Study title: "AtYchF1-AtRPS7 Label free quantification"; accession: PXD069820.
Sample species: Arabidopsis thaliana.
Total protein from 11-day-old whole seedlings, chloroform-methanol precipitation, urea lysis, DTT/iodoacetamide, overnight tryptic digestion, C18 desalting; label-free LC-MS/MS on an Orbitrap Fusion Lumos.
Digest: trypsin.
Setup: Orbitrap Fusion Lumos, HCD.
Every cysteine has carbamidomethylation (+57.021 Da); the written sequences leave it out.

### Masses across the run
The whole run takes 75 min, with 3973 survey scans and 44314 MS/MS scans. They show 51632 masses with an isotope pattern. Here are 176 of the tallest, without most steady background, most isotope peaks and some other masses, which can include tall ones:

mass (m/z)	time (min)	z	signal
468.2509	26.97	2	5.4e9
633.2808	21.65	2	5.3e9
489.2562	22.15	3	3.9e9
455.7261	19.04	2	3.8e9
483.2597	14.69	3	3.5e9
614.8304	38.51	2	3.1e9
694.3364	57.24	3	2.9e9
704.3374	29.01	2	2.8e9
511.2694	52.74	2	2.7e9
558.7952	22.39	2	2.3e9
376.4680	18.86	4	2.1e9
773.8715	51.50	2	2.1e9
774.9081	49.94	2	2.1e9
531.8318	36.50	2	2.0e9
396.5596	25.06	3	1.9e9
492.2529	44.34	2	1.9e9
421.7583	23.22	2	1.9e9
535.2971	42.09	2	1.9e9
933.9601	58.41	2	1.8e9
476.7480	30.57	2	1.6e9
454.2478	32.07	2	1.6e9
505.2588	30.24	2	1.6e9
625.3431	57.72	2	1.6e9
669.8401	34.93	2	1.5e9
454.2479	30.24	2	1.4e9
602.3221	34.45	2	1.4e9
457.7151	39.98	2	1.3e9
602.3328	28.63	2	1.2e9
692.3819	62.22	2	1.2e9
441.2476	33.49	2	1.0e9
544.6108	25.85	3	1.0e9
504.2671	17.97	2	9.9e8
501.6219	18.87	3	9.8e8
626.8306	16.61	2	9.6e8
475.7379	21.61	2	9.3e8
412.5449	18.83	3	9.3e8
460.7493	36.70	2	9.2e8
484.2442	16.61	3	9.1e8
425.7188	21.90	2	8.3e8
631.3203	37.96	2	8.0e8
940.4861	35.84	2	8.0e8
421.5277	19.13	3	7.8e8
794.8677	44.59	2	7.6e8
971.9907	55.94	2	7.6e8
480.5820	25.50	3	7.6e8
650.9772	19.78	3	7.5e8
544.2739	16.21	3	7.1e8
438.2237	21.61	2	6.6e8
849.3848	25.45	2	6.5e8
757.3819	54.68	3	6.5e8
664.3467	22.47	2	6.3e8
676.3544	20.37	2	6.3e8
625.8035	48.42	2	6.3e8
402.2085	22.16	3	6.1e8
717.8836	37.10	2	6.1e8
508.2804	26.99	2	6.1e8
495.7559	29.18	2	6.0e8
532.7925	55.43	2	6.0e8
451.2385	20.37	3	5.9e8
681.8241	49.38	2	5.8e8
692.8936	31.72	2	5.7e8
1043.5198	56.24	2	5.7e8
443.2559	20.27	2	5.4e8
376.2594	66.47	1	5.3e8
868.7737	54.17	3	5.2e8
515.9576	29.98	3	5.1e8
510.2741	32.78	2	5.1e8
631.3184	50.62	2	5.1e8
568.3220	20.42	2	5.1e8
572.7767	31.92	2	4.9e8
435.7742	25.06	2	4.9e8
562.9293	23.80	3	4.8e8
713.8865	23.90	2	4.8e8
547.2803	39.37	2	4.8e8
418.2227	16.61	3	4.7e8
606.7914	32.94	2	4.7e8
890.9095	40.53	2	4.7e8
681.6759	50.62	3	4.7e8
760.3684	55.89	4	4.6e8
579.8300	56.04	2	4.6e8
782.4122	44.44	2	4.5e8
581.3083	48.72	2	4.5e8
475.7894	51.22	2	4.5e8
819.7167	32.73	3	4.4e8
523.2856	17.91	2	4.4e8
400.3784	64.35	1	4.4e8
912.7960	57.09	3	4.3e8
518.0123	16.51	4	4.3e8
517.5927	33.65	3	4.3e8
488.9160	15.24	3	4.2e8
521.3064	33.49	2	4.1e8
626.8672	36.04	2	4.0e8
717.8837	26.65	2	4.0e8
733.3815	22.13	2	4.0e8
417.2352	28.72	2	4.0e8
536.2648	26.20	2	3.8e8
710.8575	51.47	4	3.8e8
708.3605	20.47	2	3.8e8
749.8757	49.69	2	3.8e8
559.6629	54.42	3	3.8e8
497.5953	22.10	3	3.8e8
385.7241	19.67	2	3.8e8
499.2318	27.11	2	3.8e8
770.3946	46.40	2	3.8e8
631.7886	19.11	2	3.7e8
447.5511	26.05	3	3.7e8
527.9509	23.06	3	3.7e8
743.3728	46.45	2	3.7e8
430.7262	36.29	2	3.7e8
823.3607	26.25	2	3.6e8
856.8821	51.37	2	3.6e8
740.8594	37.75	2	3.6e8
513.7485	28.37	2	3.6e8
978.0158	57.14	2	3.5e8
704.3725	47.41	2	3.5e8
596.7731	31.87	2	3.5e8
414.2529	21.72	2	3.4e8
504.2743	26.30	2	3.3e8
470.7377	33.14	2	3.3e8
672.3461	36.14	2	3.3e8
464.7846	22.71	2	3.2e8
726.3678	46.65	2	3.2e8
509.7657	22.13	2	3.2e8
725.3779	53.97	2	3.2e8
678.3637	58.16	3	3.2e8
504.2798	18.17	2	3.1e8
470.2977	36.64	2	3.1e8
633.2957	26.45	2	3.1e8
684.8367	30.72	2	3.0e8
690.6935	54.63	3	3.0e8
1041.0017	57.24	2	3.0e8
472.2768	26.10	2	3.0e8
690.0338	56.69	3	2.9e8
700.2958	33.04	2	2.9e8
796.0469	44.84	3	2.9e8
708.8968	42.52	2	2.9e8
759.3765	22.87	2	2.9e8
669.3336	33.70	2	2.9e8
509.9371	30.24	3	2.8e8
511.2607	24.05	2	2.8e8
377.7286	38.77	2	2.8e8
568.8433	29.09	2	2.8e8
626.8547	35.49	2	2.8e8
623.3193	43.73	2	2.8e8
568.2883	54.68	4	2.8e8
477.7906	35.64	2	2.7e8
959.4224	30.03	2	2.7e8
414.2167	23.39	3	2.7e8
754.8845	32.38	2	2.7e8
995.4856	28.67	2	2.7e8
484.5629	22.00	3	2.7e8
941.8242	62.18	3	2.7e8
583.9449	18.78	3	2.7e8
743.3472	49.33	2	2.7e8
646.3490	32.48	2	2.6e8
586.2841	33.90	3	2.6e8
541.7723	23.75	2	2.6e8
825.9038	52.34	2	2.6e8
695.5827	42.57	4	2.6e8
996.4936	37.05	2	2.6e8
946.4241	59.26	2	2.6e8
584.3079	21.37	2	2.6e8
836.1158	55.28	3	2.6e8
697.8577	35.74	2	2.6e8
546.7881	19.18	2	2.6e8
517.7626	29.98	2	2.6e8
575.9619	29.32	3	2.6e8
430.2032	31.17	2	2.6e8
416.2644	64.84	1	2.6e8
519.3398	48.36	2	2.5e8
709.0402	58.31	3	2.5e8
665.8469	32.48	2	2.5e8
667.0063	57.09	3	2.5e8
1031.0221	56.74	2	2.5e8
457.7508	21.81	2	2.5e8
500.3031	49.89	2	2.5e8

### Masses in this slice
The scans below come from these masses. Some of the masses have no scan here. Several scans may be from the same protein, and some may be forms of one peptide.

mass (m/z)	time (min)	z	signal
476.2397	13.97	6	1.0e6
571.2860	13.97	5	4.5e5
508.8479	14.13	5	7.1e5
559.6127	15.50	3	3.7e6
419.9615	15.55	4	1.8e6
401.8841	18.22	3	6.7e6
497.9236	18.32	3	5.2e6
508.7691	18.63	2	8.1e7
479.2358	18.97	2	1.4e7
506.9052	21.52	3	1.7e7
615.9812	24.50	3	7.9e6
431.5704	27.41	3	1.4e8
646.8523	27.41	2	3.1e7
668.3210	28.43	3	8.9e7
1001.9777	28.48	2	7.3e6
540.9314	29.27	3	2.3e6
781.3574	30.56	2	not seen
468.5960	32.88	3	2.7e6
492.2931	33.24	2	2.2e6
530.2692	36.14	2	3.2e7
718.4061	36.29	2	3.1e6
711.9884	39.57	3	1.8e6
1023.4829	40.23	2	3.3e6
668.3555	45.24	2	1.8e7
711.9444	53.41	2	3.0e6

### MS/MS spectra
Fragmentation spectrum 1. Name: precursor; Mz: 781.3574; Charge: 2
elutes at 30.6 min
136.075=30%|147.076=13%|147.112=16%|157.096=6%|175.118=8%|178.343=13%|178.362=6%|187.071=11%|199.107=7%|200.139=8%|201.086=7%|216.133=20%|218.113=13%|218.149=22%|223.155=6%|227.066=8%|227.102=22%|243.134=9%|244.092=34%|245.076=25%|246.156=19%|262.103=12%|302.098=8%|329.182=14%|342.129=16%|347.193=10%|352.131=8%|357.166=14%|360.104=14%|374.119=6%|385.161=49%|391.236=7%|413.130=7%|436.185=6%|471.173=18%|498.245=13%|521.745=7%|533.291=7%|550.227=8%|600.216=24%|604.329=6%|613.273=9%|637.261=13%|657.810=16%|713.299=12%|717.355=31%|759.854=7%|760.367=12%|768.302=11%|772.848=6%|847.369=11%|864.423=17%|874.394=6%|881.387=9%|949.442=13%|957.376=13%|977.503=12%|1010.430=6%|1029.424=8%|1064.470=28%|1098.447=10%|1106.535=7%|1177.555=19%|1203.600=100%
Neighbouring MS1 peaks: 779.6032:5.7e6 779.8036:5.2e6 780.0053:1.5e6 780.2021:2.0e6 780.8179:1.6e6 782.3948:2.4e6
Putative peptide: (carb)-GFHIDGCQASVEAK, probability 85%; another sequence or form, probability 15%
Explained peaks: 147.112: y1; 218.149: y2; 347.193: y3; 533.291: y5; 604.329: y6; 949.442: y9; 1064.470: y10; 1177.555: y11; 657.810: y12^2+; 385.161: b3; 498.245: b4; 613.273: b5; 1029.424: b9; 200.139: y2-H2O; 329.182: y3-H2O; 1098.447: b10-H2O; 357.166: a3; 772.848: precursor-NH3^2+

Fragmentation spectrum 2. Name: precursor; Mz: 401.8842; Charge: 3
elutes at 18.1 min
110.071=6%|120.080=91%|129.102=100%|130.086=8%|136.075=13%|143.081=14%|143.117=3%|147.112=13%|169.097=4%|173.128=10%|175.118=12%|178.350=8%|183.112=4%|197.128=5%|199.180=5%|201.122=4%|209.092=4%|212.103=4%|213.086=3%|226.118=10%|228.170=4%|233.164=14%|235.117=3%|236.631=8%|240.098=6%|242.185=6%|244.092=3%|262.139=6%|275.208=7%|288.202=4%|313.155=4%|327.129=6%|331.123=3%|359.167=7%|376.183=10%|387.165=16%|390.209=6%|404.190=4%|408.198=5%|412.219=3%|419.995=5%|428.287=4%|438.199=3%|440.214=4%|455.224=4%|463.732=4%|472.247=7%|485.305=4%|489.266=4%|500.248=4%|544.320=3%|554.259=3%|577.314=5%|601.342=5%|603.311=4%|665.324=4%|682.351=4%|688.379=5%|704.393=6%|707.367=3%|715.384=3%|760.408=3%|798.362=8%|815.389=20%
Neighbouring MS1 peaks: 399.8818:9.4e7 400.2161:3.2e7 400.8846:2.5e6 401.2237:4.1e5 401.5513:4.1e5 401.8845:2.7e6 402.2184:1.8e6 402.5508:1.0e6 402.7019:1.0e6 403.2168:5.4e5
Putative peptide: FLKPDNLNKD, probability 99%
Explained peaks: 262.139: y2; 376.183: y3; 489.266: y4; 603.311: y5; 815.389: y7; 408.198: y7^2+; 472.247: y8^2+; 601.342: b5; 715.384: b6; 798.362: y7-NH3; 463.732: y8-NH3^2+; 233.164: a2; 327.129: int(PDN); 440.214: int(PDNL); 455.224: int(KPDN); 554.259: int(PDNLN); 682.351: int(PDNLNK); 120.080: imm F

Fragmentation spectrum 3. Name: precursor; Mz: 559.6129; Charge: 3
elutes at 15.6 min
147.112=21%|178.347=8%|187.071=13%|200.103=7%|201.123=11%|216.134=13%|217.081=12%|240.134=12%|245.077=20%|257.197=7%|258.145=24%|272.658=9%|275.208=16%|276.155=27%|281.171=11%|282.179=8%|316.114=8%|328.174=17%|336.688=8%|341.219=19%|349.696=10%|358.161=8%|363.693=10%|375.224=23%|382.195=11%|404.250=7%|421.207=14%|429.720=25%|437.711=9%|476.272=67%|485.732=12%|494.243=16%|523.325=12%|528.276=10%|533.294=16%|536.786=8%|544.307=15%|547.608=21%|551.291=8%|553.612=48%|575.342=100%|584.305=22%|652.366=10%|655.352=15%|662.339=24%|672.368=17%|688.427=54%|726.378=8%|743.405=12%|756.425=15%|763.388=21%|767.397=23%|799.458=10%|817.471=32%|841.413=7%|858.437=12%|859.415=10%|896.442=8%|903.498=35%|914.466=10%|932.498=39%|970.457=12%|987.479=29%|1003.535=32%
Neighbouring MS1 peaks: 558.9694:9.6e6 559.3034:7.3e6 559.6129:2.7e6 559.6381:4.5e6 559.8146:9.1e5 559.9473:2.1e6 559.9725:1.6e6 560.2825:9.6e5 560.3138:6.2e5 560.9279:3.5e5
Putative peptide: EGLKLEDETEEEKK, probability 99%
Explained peaks: 147.112: y1; 275.208: y2; 404.250: y3; 533.294: y4; 662.339: y5; 763.388: y6; 382.195: y6^2+; 187.071: b2; 258.145: y4-H2O^2+; 437.711: y7-H2O^2+; 523.325: b5-H2O; 652.366: b6-H2O; 767.397: b7-H2O; 896.442: b8-H2O; 553.612: precursor-H2O^3+; 358.161: int(LED)
Likely co-fragmented peptide: KKTDAQADEIVTVEK (3+), giving 257.197: b2; 276.155: y2; 375.224: y3; 476.272: y4; 544.307: b5; 575.342: y5; 672.368: b6; 688.427: y6; 743.405: b7; 817.471: y7; 858.437: b8; 932.498: y8; 987.479: b9; 1003.535: y9

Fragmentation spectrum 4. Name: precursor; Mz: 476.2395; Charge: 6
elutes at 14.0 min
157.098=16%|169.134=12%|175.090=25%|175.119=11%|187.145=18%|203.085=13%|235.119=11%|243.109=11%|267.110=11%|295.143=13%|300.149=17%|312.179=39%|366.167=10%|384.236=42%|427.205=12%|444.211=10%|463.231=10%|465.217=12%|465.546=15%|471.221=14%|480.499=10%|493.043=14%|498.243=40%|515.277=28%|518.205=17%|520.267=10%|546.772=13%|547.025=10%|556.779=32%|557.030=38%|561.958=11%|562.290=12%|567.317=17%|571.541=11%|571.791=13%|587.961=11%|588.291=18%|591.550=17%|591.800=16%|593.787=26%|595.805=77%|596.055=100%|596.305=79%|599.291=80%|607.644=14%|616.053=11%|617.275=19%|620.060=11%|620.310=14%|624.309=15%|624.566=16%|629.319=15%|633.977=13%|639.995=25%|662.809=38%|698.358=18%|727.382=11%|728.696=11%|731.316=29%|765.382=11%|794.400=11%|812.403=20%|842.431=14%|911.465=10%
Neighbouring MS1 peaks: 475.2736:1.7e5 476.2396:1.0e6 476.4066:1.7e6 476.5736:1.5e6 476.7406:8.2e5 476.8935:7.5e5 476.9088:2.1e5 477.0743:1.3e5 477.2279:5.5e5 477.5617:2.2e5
Putative peptide: GVAMNPVEHPHGGGNHQHIGHASTVRR, probability 90%
Explained peaks: 175.119: y1; 567.317: y10^2+; 842.431: y16^2+; 561.958: y16^3+; 607.644: y17^3+; 639.995: y18^3+; 728.696: y20^3+; 157.098: b2; 562.290: y16^3+ M+1
Likely co-fragmented peptide: NQM(ox)QVNVTADHR (3+), giving 243.109: b2; 312.179: y2; 427.205: y3; 498.243: y4; 518.205: b4; 599.291: y5; 617.275: b5; 698.358: y6; 731.316: b6; 812.403: y7

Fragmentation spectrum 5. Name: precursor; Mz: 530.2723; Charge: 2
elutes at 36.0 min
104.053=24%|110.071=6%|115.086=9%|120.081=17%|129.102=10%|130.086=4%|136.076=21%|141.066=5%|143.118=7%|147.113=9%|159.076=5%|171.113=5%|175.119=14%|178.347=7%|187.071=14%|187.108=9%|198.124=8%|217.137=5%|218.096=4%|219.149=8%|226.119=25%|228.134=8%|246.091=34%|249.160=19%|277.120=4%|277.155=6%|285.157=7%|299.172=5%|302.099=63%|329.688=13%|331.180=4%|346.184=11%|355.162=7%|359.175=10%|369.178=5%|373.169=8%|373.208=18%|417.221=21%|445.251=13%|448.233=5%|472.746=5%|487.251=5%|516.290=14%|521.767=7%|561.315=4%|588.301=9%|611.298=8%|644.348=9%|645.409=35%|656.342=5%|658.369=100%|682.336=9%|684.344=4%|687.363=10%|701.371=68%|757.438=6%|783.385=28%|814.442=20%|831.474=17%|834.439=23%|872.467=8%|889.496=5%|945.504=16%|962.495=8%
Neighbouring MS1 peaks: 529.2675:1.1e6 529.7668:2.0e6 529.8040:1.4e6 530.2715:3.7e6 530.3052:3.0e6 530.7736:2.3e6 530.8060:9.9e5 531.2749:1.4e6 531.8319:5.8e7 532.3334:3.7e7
Putative peptide: (carb)-AMIGQVAGGGR, probability 85%; another sequence or form, probability 15%
Explained peaks: 175.119: y1; 346.184: y4; 417.221: y5; 516.290: y6; 644.348: y7; 701.371: y8; 945.504: y10; 246.091: b2; 359.175: b3; 684.344: y8-NH3; 218.096: a2; 331.180: a3; 228.134: int(VAG); 285.157: int(GQV); 299.172: int(IGQ); 104.053: imm M

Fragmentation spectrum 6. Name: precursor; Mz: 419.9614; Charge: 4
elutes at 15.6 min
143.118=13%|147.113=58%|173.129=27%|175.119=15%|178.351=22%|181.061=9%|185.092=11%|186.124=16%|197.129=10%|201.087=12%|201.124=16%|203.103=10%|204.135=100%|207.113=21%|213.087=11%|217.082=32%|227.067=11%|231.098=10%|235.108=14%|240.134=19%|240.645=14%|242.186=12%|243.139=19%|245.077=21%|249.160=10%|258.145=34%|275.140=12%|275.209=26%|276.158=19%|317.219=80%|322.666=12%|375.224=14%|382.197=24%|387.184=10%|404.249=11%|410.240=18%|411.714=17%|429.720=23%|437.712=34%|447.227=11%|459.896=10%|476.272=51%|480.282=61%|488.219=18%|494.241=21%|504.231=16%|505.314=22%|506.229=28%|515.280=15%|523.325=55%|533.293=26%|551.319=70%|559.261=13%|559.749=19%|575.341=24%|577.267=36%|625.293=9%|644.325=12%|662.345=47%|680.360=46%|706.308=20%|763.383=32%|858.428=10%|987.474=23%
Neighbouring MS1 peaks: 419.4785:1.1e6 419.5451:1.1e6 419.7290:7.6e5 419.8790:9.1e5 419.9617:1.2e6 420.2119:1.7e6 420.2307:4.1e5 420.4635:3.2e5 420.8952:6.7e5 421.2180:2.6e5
The same neutral mass as scan 3, at another charge and at about the same time. Recurring here: scan 3's y1, y2, y3, y4, y6 and y6^2+.
Putative peptide: EGLKLEDETEEEKK, probability 99%
Explained peaks: 147.113: y1; 275.209: y2; 404.249: y3; 533.293: y4; 763.383: y6; 382.197: y6^2+; 504.231: y8^2+; 625.293: y10^2+; 459.896: y11^3+; 515.280: y4-H2O; 258.145: y4-H2O^2+; 644.325: y5-H2O; 322.666: y5-H2O^2+; 437.712: y7-H2O^2+; 559.749: y9-H2O^2+; 410.240: b4-H2O; 523.325: b5-H2O
Likely co-fragmented peptide: M(ox)KETAEAYLGK (3+), giving 204.135: y2; 317.219: y3; 480.282: y4; 506.229: b4; 551.319: y5; 577.267: b5; 680.360: y6; 706.308: b6

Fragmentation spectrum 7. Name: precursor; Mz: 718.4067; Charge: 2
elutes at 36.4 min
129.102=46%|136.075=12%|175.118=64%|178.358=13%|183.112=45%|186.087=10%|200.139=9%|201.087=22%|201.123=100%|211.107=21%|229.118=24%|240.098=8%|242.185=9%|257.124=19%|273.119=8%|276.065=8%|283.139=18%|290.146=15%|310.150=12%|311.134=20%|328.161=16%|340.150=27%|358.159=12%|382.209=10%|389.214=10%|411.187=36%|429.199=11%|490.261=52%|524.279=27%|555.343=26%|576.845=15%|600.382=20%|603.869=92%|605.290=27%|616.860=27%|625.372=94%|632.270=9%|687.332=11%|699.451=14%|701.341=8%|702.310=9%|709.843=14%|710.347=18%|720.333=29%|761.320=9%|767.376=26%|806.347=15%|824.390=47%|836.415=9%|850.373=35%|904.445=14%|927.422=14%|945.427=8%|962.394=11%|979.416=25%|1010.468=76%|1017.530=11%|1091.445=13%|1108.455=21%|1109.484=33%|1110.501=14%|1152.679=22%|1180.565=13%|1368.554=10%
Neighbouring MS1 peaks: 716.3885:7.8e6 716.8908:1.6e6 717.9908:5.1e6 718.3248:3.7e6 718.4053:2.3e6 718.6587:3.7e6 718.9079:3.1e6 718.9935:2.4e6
Putative peptide: DAPPGQK(carb)VGLIAAR, probability 30%; another sequence or form, probability 70%
Explained peaks: 175.118: y1; 600.382: y6; 699.451: y7; 1152.679: y11; 576.845: y11^2+; 625.372: y12^2+; 616.860: y12-NH3^2+; 720.333: b7-NH3

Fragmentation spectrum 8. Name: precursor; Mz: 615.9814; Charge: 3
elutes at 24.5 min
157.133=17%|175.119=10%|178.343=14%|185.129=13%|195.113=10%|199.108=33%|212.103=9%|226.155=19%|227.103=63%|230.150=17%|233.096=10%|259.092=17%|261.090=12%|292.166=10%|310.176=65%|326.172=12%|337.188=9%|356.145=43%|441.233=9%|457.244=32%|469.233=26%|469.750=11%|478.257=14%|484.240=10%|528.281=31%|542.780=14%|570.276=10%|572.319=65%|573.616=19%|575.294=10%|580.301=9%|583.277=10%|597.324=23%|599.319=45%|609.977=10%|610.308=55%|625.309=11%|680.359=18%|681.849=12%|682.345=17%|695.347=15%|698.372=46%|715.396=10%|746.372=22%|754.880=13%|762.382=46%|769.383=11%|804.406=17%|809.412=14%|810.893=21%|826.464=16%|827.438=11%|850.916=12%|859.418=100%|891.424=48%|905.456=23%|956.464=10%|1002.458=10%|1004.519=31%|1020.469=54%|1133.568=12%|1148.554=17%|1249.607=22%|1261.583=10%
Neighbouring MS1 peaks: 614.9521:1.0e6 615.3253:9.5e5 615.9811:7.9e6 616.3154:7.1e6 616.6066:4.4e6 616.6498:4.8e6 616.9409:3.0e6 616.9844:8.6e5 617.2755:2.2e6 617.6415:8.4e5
Putative peptide: KPEEITKEEYAAFYK, probability 99%
Explained peaks: 310.176: y2; 457.244: y3; 528.281: y4; 599.319: y5; 762.382: y6; 891.424: y7; 1020.469: y8; 1148.554: y9; 1249.607: y10; 625.309: y10^2+; 681.849: y11^2+; 746.372: y12^2+; 810.893: y13^2+; 859.418: y14^2+; 226.155: b2; 484.240: b4; 597.324: b5; 698.372: b6; 826.464: b7; 478.257: b8^2+; 542.780: b9^2+; 695.347: b12^2+; 292.166: y2-H2O; 1002.458: y8-H2O; 337.188: b3-H2O; 580.301: b5-NH3; 680.359: b6-H2O; 469.750: b8-NH3^2+; 609.977: precursor-H2O^3+; 610.308: precursor-NH3^3+; 199.108: int(PE-CO); 227.103: int(PE); 230.150: int(TK); 259.092: int(EE); 356.145: int(PEE); 570.276: int(PEEIT); 682.345: y11^2+ M+1

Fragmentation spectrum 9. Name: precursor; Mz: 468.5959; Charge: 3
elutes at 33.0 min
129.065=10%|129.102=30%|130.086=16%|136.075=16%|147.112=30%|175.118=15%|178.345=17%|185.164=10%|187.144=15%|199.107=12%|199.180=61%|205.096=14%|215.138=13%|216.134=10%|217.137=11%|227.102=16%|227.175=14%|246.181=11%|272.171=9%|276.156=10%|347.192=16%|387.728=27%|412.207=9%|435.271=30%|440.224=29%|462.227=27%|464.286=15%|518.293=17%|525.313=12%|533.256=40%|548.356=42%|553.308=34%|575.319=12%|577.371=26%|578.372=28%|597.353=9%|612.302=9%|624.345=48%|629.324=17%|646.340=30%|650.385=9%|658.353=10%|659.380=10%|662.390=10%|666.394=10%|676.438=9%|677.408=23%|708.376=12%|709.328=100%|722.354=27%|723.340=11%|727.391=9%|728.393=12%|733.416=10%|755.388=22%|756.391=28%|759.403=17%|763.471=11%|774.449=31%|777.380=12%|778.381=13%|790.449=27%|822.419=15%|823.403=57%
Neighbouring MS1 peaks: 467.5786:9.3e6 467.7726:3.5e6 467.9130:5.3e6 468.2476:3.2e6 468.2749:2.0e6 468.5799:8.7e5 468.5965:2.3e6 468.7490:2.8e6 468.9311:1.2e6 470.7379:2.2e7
Putative peptide: SKLDGQPELFIR as its M+1 isotope, probability 99%
Explained peaks: 175.118: y1; 435.271: y3; 548.356: y4; 774.449: y6; 387.728: y6^2+; 216.134: b2; 629.324: b6; 659.380: y5-H2O; 199.107: b2-NH3; 612.302: b6-NH3

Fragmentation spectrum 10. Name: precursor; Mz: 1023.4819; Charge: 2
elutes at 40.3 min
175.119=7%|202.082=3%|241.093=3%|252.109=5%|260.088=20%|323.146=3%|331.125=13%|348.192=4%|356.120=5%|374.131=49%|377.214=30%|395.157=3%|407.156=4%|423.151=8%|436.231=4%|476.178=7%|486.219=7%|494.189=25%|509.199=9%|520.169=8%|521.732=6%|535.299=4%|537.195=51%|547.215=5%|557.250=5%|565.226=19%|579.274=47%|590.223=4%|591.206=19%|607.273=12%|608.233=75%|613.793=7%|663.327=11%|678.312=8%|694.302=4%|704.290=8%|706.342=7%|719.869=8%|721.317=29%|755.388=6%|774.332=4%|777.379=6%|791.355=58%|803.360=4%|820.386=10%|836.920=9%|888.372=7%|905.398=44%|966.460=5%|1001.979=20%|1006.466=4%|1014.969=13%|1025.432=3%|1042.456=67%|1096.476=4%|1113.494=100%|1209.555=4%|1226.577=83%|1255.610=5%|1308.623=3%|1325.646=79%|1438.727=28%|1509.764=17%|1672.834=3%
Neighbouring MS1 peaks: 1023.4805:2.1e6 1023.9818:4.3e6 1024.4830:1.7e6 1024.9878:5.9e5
Putative peptide: (carb)-ASGDYAIVIAHNPDSDTTR, probability 65%; another sequence or form, probability 35%
Explained peaks: 175.119: y1; 377.214: y3; 579.274: y5; 694.302: y6; 791.355: y7; 905.398: y8; 1042.456: y9; 521.732: y9^2+; 1113.494: y10; 557.250: y10^2+; 1226.577: y11; 613.793: y11^2+; 1325.646: y12; 663.327: y12^2+; 1438.727: y13; 719.869: y13^2+; 1509.764: y14; 755.388: y14^2+; 1672.834: y15; 836.920: y15^2+; 966.460: y18^2+; 202.082: b2; 374.131: b4; 537.195: b5; 608.233: b6; 721.317: b7; 820.386: b8; 1255.610: b12; 774.332: y7-NH3; 888.372: y8-NH3; 1025.432: y9-NH3; 1096.476: y10-NH3; 1209.555: y11-NH3; 1308.623: y12-NH3; 241.093: b3-H2O; 356.120: b4-H2O; 590.223: b6-H2O; 509.199: a5; 1014.969: precursor-NH3^2+; 252.109: int(HN); 260.088: int(SGD); 323.146: int(AHN); 348.192: int(YAI); 407.156: int(GDYA); 423.151: int(SGDY); 436.231: int(IAHN)

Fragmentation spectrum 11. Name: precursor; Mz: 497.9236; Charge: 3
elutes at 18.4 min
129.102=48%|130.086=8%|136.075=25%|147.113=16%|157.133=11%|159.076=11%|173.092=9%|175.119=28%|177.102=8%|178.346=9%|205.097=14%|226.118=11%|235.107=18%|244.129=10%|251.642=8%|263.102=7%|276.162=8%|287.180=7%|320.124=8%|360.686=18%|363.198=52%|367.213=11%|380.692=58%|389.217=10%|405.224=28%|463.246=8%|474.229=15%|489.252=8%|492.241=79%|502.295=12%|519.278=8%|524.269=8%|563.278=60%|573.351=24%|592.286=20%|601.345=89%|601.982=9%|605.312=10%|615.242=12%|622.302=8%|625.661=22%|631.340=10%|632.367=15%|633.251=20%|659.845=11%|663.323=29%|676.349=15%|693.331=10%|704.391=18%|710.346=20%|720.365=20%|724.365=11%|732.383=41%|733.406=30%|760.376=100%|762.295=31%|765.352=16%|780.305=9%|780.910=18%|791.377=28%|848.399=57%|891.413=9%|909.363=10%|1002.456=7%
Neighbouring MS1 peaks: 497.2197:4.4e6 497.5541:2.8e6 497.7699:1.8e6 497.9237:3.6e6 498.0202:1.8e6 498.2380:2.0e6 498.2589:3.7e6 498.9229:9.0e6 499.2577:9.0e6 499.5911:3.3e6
Putative peptide: TRFPVMPAECKR, probability 99%
Explained peaks: 175.119: y1; 463.246: y3; 592.286: y4; 663.323: y5; 760.376: y6; 380.692: y6^2+; 891.413: y7; 405.224: b3; 251.642: b4^2+; 601.345: b5; 732.383: b6; 573.351: a5; 704.391: a6
Likely co-fragmented peptide: EDDKYEFAESTR (3+), giving 363.198: y3; 492.241: y4; 563.278: y5; 710.346: y6; 780.305: b6; 1002.456: y8

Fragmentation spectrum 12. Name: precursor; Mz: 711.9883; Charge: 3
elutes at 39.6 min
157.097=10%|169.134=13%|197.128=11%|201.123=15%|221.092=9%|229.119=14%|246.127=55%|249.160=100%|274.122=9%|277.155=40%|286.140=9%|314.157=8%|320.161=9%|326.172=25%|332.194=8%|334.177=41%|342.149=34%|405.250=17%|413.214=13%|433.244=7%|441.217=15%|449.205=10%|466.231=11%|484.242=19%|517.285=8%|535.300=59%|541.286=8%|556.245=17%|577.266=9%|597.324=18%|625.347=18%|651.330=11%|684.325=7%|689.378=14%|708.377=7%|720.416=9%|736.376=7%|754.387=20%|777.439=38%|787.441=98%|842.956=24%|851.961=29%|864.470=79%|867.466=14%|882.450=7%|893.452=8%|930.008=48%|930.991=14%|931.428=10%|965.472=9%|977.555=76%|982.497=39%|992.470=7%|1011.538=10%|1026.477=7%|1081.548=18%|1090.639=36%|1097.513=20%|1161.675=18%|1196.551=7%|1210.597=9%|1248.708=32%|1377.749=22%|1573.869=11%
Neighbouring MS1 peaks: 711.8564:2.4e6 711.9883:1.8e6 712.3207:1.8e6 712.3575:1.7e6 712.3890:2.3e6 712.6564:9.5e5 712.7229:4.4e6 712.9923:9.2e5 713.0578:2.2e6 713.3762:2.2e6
Putative peptide: CIEMFNEIAENKEDYTK, probability 90%
Explained peaks: 1026.477: y8; 1097.513: y9; 1210.597: y10; 274.122: b2; 246.127: a2
Likely co-fragmented peptide: LYGVEPVESAILSGGKPGPHK (3+), giving 277.155: b2; 334.177: b3; 433.244: b4; 535.300: y5; 720.416: y7; 777.439: y8; 864.470: y9; 977.555: y10; 1090.639: y11; 1161.675: y12; 1248.708: y13; 1377.749: y14; 1573.869: y16

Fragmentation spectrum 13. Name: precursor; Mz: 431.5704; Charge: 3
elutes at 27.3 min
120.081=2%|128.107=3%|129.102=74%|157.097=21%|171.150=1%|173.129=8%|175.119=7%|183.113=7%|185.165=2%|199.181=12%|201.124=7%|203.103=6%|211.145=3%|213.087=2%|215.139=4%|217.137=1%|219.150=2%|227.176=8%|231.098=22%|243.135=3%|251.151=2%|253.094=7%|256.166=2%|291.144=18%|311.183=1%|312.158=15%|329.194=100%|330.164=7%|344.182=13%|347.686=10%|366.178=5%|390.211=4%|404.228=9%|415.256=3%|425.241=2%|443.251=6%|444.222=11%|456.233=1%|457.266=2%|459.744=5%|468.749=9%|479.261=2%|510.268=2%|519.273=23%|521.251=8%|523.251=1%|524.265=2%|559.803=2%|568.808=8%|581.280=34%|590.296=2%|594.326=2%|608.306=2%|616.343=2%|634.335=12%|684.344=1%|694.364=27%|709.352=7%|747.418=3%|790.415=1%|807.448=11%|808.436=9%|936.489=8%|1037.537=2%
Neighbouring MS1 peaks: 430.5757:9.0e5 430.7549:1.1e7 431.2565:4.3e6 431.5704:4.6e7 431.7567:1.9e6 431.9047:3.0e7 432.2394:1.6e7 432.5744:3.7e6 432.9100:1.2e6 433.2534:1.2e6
Putative peptide: GVVTEIIHDPGR, probability 99%
Explained peaks: 175.119: y1; 329.194: y3; 444.222: y4; 581.280: y5; 291.144: y5^2+; 694.364: y6; 347.686: y6^2+; 807.448: y7; 404.228: y7^2+; 936.489: y8; 468.749: y8^2+; 1037.537: y9; 519.273: y9^2+; 568.808: y10^2+; 157.097: b2; 256.166: b3; 559.803: b11^2+; 311.183: y3-H2O; 790.415: y7-NH3; 459.744: y8-H2O^2+; 510.268: y9-H2O^2+; 129.102: a2; 173.129: int(VT-CO); 183.113: int(VT-H2O); 199.181: int(II-CO); 201.124: int(VT); 203.103: int(TE-CO); 213.087: int(DP); 215.139: int(EI-CO); 227.176: int(II); 231.098: int(TE); 243.135: int(EI); 251.151: int(IH); 253.094: int(HD); 312.158: int(VTE-H2O); 330.164: int(VTE); 344.182: int(TEI); 366.178: int(IHD); 443.251: int(VTEI); 457.266: int(TEII); 479.261: int(IIHD)

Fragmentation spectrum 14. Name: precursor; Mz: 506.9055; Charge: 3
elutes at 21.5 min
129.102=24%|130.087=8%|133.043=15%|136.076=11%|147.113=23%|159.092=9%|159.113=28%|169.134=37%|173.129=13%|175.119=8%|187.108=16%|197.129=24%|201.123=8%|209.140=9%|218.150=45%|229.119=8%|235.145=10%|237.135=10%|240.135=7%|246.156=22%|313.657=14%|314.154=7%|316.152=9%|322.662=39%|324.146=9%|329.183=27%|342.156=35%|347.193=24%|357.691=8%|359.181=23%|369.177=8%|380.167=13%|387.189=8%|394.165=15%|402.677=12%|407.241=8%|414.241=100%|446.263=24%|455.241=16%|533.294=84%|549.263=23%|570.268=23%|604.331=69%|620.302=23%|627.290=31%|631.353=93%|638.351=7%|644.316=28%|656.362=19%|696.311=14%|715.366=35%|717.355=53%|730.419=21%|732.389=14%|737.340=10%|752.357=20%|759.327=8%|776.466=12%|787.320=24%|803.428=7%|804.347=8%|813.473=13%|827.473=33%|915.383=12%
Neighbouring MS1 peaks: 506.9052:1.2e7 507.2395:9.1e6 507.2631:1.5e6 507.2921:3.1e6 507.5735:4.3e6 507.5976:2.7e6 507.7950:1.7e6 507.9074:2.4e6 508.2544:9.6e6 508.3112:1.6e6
Relative to scan 1, the neutral mass is about 43.01 Da lighter. The peaks in common include that scan's y1, y2, y3, y5 and y6. Shifted by that mass: that scan's b3 to 342.156, b4 to 455.241, b5 to 570.268.
Putative peptide: GFHIDGCQASVEAK, probability 99%
Explained peaks: 147.113: y1; 218.150: y2; 347.193: y3; 446.263: y4; 533.294: y5; 604.331: y6; 732.389: y7; 342.156: b3; 455.241: b4; 570.268: b5; 627.290: b6; 787.320: b7; 394.165: b7^2+; 915.383: b8; 129.102: y1-H2O; 130.087: y1-NH3; 201.123: y2-NH3; 329.183: y3-H2O; 715.366: y7-NH3; 357.691: y7-H2O^2+; 324.146: b3-H2O; 759.327: a7; 316.152: int(SVE); 387.189: int(ASVE); 133.043: imm C(cam)
Likely co-fragmented peptide: TSKPEIFPASTDAR (3+), giving 175.119: y1; 246.156: y2; 549.263: y5; 620.302: y6; 656.362: b6; 717.355: y7; 803.428: b7

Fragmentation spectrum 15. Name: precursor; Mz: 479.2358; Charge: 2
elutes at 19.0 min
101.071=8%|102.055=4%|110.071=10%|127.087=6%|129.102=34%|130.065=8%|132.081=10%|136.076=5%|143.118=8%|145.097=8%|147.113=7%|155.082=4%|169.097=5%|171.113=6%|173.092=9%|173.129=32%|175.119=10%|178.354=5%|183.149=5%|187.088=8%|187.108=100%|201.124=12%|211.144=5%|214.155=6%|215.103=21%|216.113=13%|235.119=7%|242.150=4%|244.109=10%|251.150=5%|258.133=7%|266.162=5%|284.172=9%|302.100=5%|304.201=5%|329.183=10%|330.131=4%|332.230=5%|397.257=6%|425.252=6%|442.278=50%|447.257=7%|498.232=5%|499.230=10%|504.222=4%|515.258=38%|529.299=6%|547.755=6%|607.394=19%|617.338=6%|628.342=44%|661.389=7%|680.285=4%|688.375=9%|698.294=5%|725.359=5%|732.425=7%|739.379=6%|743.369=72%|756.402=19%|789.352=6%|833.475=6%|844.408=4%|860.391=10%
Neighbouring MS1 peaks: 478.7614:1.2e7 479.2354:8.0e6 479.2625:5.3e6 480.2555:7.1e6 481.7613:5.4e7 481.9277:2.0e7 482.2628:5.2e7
Putative peptide: DVDGEPLGR, probability 99%
Explained peaks: 175.119: y1; 442.278: y4; 628.342: y6; 743.369: y7; 215.103: b2; 330.131: b3; 425.252: y4-NH3; 725.359: y7-H2O; 187.108: a2; 302.100: int(DGE); 102.055: imm E
Likely co-fragmented peptide: GWTASTTATIDGKK (3+), giving 147.113: y1; 244.109: b2; 332.230: y3; 447.257: y4; 661.389: y6; 732.425: y7; 833.475: y8

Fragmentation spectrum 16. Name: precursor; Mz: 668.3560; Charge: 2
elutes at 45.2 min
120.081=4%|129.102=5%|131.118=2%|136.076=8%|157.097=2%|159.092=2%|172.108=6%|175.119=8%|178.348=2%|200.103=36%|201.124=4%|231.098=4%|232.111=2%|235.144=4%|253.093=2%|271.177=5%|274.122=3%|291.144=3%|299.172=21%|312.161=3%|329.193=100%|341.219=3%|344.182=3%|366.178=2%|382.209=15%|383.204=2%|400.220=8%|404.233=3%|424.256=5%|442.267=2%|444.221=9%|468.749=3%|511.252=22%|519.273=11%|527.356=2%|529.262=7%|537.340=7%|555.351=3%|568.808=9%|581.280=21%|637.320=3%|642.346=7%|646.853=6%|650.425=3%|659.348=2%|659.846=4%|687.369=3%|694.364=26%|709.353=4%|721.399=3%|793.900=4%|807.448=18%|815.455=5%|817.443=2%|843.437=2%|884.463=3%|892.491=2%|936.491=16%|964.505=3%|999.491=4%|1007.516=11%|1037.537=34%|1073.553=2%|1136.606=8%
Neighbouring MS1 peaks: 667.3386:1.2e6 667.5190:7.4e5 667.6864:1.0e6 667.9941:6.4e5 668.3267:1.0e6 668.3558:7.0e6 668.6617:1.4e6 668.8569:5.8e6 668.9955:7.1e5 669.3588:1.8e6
Against scan 13, the neutral mass is about 43.01 Da heavier. Shared peaks include scan 13's y5, y6, y7, y8, y8^2+, y9, y9^2+ and y10^2+. Shifted by that mass: that scan's b2 to 200.103, b3 to 299.172.
Putative peptide: (carb)-GVVTEIIHDPGR, probability 85%; another sequence or form, probability 15%
Explained peaks: 175.119: y1; 329.193: y3; 444.221: y4; 581.280: y5; 694.364: y6; 807.448: y7; 936.491: y8; 468.749: y8^2+; 1037.537: y9; 519.273: y9^2+; 1136.606: y10; 568.808: y10^2+; 200.103: b2; 299.172: b3; 400.220: b4; 529.262: b5; 642.346: b6; 892.491: b8; 1007.516: b9; 382.209: b4-H2O; 511.252: b5-H2O; 172.108: a2; 271.177: a3; 659.348: precursor-H2O^2+; 659.846: precursor-NH3^2+; 201.124: int(VT); 231.098: int(TE); 253.093: int(HD); 344.182: int(TEI); 366.178: int(IHD)

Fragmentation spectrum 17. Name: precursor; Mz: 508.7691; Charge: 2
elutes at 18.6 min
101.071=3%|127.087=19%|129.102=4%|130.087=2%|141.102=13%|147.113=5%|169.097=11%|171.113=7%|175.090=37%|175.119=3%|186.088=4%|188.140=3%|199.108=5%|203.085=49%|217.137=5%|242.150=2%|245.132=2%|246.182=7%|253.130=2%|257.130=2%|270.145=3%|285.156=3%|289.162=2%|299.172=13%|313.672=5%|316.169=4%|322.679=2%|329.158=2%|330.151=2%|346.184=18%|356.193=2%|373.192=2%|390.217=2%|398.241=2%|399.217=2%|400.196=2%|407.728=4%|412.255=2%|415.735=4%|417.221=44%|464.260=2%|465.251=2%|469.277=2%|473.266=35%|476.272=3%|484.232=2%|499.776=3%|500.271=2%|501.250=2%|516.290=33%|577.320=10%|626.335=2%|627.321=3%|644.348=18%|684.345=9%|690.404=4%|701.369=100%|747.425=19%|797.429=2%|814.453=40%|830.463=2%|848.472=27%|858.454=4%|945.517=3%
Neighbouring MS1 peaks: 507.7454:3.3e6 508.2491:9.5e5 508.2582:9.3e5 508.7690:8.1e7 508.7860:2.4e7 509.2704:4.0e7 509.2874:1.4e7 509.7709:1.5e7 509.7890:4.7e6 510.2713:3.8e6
Against scan 5, this peptide measures about 43.01 Da lighter. Shared peaks include that scan's y1, y4, y5, y6, y7 and y8. Shifted by that mass: that scan's b2 to 203.085, b3 to 316.169.
Putative peptide: AMIGQVAGGGR, probability 99%
Explained peaks: 175.119: y1; 289.162: y3; 346.184: y4; 417.221: y5; 516.290: y6; 644.348: y7; 322.679: y7^2+; 701.369: y8; 814.453: y9; 407.728: y9^2+; 203.085: b2; 316.169: b3; 373.192: b4; 501.250: b5; 329.158: y4-NH3; 400.196: y5-NH3; 627.321: y7-NH3; 684.345: y8-NH3; 797.429: y9-NH3; 399.217: y9-NH3^2+; 175.090: a2; 171.113: int(IG); 186.088: int(GQ); 217.137: int(MI-CO); 245.132: int(MI); 285.156: int(GQV); 299.172: int(IGQ); 356.193: int(GQVA); 398.241: int(IGQV); 101.071: imm Q

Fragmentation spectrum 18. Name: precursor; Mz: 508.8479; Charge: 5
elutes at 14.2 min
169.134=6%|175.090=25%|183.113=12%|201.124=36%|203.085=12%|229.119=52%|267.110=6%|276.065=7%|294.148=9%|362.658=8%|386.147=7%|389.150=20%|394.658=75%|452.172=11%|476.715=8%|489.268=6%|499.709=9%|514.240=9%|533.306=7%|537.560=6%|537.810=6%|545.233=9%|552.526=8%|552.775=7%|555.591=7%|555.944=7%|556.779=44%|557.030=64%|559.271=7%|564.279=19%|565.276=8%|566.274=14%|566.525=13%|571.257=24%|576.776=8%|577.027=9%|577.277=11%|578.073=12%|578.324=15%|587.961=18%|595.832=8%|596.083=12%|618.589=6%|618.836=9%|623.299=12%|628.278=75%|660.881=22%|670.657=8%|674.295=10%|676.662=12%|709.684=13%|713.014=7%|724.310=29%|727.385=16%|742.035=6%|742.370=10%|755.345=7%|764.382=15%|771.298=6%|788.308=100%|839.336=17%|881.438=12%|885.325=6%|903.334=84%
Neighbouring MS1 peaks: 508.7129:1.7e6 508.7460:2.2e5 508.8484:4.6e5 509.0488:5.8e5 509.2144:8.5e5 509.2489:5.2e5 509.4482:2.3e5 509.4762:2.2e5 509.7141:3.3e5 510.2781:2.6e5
Putative peptide: AMNPVEHPHGGGNHQHIGHASTVR, probability 90%
Explained peaks: 533.306: y5; 727.385: y7; 489.268: y9^2+; 764.382: y15^2+; 881.438: y17^2+; 587.961: y17^3+; 676.662: y19^3+; 709.684: y20^3+; 742.035: y21^3+; 203.085: b2; 175.090: a2; 742.370: y21^3+ M+1

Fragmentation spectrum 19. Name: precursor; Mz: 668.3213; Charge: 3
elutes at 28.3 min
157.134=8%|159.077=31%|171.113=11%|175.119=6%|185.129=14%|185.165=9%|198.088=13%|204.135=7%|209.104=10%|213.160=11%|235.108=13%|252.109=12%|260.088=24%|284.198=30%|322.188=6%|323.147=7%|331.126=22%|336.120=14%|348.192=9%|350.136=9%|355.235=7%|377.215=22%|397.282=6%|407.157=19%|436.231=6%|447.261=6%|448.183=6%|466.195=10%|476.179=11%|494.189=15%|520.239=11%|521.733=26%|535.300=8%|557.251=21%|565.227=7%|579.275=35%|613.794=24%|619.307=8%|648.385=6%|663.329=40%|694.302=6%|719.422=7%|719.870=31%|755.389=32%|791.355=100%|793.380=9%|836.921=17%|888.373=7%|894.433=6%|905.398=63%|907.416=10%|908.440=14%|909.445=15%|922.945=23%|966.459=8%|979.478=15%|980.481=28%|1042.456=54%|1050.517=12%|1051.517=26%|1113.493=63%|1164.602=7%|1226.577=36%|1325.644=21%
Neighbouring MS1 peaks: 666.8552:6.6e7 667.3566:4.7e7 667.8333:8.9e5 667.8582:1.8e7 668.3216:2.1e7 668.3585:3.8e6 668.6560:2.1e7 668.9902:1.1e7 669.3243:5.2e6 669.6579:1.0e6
Putative peptide: ASGDYAIVIAHNPDSDTTR, probability 99%
Explained peaks: 175.119: y1; 377.215: y3; 579.275: y5; 694.302: y6; 791.355: y7; 905.398: y8; 1042.456: y9; 521.733: y9^2+; 1113.493: y10; 557.251: y10^2+; 1226.577: y11; 613.794: y11^2+; 1325.644: y12; 663.329: y12^2+; 719.870: y13^2+; 755.389: y14^2+; 836.921: y15^2+; 894.433: y16^2+; 922.945: y17^2+; 966.459: y18^2+; 159.077: b2; 331.126: b4; 494.189: b5; 565.227: b6; 888.373: y8-NH3; 198.088: b3-H2O; 476.179: b5-H2O; 466.195: a5; 157.134: int(AI-CO); 185.129: int(AI); 185.165: int(IV-CO); 209.104: int(AH); 213.160: int(IV); 235.108: int(YA); 252.109: int(HN); 260.088: int(SGD); 284.198: int(AIV); 322.188: int(IAH); 323.147: int(AHN); 336.120: int(GDY); 348.192: int(YAI); 350.136: int(DYA); 397.282: int(AIVI); 407.157: int(GDYA); 436.231: int(IAHN); 447.261: int(YAIV)

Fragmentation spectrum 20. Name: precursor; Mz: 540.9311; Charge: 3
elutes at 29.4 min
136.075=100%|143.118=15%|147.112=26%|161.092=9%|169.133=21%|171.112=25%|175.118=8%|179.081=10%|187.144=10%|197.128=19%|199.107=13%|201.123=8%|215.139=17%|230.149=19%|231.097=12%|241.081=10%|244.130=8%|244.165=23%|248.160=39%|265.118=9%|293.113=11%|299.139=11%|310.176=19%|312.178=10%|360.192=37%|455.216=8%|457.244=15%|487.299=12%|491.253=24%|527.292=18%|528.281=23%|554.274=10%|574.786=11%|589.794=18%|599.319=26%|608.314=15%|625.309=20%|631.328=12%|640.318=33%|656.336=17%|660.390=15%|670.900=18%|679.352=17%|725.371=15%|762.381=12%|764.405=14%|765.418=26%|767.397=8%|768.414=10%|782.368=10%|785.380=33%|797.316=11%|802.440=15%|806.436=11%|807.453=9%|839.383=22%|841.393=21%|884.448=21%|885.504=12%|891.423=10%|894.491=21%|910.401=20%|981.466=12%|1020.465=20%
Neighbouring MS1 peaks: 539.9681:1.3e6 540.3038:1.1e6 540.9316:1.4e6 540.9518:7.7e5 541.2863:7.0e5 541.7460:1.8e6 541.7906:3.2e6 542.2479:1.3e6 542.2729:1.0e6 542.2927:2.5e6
Relative to scan 8, this peptide measures about 225.15 Da lighter. The peaks in common include that scan's y2, y3, y4, y5, y6, y7, y8 and y10^2+.
Putative peptide: EEITKEEYAAFYK, probability 99%
Explained peaks: 147.112: y1; 310.176: y2; 457.244: y3; 528.281: y4; 599.319: y5; 762.381: y6; 891.423: y7; 1020.465: y8; 574.786: y9^2+; 625.309: y10^2+; 241.081: b2-H2O; 455.216: b4-H2O; 841.393: b7-H2O; 231.097: a2; 136.075: imm Y

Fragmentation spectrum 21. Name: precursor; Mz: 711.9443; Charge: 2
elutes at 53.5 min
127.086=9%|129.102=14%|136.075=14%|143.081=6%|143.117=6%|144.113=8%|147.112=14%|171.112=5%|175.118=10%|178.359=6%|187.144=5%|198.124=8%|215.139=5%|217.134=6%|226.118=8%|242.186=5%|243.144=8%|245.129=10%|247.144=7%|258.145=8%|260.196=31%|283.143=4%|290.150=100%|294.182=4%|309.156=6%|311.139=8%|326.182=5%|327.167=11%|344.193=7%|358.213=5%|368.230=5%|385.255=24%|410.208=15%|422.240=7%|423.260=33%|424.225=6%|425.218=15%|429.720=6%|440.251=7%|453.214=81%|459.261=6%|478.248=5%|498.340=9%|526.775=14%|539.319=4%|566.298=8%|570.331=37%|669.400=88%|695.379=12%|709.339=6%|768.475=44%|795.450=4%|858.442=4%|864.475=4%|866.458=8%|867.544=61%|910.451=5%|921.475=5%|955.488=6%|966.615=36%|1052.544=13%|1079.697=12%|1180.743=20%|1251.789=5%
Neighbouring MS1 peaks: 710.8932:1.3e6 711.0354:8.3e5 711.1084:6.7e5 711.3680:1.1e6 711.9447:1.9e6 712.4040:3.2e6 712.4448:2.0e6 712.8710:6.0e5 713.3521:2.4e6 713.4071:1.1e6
Putative peptide: (carb)-KATLVVGNVLPLR, probability 70%; K(carb)ATLVVGNVLPLR, probability 15%; another sequence or form, probability 15%
Positional isomers that this scan does not fully resolve.
Explained peaks, taking the likeliest candidate: 175.118: y1; 385.255: y3; 498.340: y4; 768.475: y7; 867.544: y8; 966.615: y9; 1079.697: y10; 1180.743: y11; 1251.789: y12; 243.144: b2; 344.193: b3; 368.230: y3-NH3; 226.118: b2-NH3; 326.182: b3-H2O; 327.167: b3-NH3; 440.251: b4-NH3; 539.319: b5-NH3; 144.113: a1

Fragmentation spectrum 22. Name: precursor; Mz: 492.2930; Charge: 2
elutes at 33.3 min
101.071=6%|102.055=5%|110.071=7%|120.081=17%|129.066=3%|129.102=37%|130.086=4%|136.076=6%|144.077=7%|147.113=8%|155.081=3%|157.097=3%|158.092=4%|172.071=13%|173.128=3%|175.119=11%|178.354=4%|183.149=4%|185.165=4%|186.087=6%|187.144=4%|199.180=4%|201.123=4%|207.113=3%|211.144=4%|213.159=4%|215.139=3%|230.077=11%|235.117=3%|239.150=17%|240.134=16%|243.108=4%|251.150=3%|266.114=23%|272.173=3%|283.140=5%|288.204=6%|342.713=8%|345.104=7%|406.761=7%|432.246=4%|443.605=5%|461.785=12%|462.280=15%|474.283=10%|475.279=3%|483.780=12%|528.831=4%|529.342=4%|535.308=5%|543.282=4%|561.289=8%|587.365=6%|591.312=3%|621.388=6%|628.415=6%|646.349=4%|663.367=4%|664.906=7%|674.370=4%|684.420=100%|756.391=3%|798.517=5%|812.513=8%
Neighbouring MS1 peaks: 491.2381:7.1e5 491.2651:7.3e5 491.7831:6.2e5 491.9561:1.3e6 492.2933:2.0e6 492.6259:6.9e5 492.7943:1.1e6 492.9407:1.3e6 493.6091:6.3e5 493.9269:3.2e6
Putative peptide: (carb)-QKPIWLR, probability 90%
Explained peaks: 175.119: y1; 288.204: y2; 474.283: y3; 587.365: y4; 684.420: y5; 342.713: y5^2+; 812.513: y6; 406.761: y6^2+; 172.071: b1; 158.092: y1-NH3; 283.140: b2-NH3; 144.077: a1; 272.173: a2; 483.780: precursor-NH3^2+; 101.071: imm Q

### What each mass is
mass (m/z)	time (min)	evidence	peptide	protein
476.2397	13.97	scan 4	GVAMNPVEHPHGGGNHQHIGHASTVRR	RPL8A (or a close relative)
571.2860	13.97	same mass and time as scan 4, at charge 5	GVAMNPVEHPHGGGNHQHIGHASTVRR	RPL8A (or a close relative)
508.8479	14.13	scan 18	AMNPVEHPHGGGNHQHIGHASTVR	RPL8A (or a close relative)
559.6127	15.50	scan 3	EGLKLEDETEEEKK	HSP90-1
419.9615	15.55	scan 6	EGLKLEDETEEEKK	HSP90-1
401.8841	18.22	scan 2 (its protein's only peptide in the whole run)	FLKPDNLNKD	hypothetical protein (A0A178UJ07) (rests on one peptide)
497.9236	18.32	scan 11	TRFPVMPAECKR	XTH4
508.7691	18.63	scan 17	AMIGQVAGGGR	RPL8A (or a close relative)
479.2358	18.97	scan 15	DVDGEPLGR	HSP90-1
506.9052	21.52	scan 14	GFHIDGCQASVEAK	XTH4
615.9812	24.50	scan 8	KPEEITKEEYAAFYK	HSP90-1
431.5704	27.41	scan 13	GVVTEIIHDPGR	RPL8A (or a close relative)
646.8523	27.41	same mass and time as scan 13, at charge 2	GVVTEIIHDPGR	RPL8A (or a close relative)
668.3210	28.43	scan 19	ASGDYAIVIAHNPDSDTTR	RPL8A
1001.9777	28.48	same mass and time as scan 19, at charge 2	ASGDYAIVIAHNPDSDTTR	RPL8A
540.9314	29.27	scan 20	EEITKEEYAAFYK	HSP90-1
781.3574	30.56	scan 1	(carb)-GFHIDGCQASVEAK	XTH4
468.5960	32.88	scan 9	SKLDGQPELFIR as its M+1 isotope	HSP90-1
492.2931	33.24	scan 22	(carb)-QKPIWLR	HSP90-1
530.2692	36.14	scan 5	(carb)-AMIGQVAGGGR	RPL8A (or a close relative)
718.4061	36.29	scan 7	DAPPGQK(carb)VGLIAAR (only a guess)	RPL8A, if the peptide is right
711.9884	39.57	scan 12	CIEMFNEIAENKEDYTK	HSP90-1
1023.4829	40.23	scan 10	(carb)-ASGDYAIVIAHNPDSDTTR (uncertain)	RPL8A, if the peptide is right
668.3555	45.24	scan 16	(carb)-GVVTEIIHDPGR	RPL8A (or a close relative)
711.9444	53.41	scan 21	(carb)-KATLVVGNVLPLR (site uncertain)	RPL8A (or a close relative)

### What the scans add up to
- Scans 1, 11 and 14: 2 peptides of Xyloglucan endotransglucosylase/hydrolase protein 4 (XTH4, Q39099). These scans cover residues 225-238 and 281-292 of its 296 residues.
- Scans 3, 6, 8, 9, 12, 15, 20 and 22: 7 peptides of Heat shock protein 90-1 (HSP90-1, P27323). These scans cover residues 55-66, 162-170, 265-286, 392-408 and 519-532 of its 700 residues.
- Scans 4, 5, 13, 16, 17, 18, 19 and 21: 6 peptides of Large ribosomal subunit protein uL2z (RPL8A, P46286). These scans cover residues 43-54, 93-105, 129-147, 164-174 and 201-227 of its 258 residues. 5 of the peptides could also come from a close relative. Scans 7 and 10 may belong here too.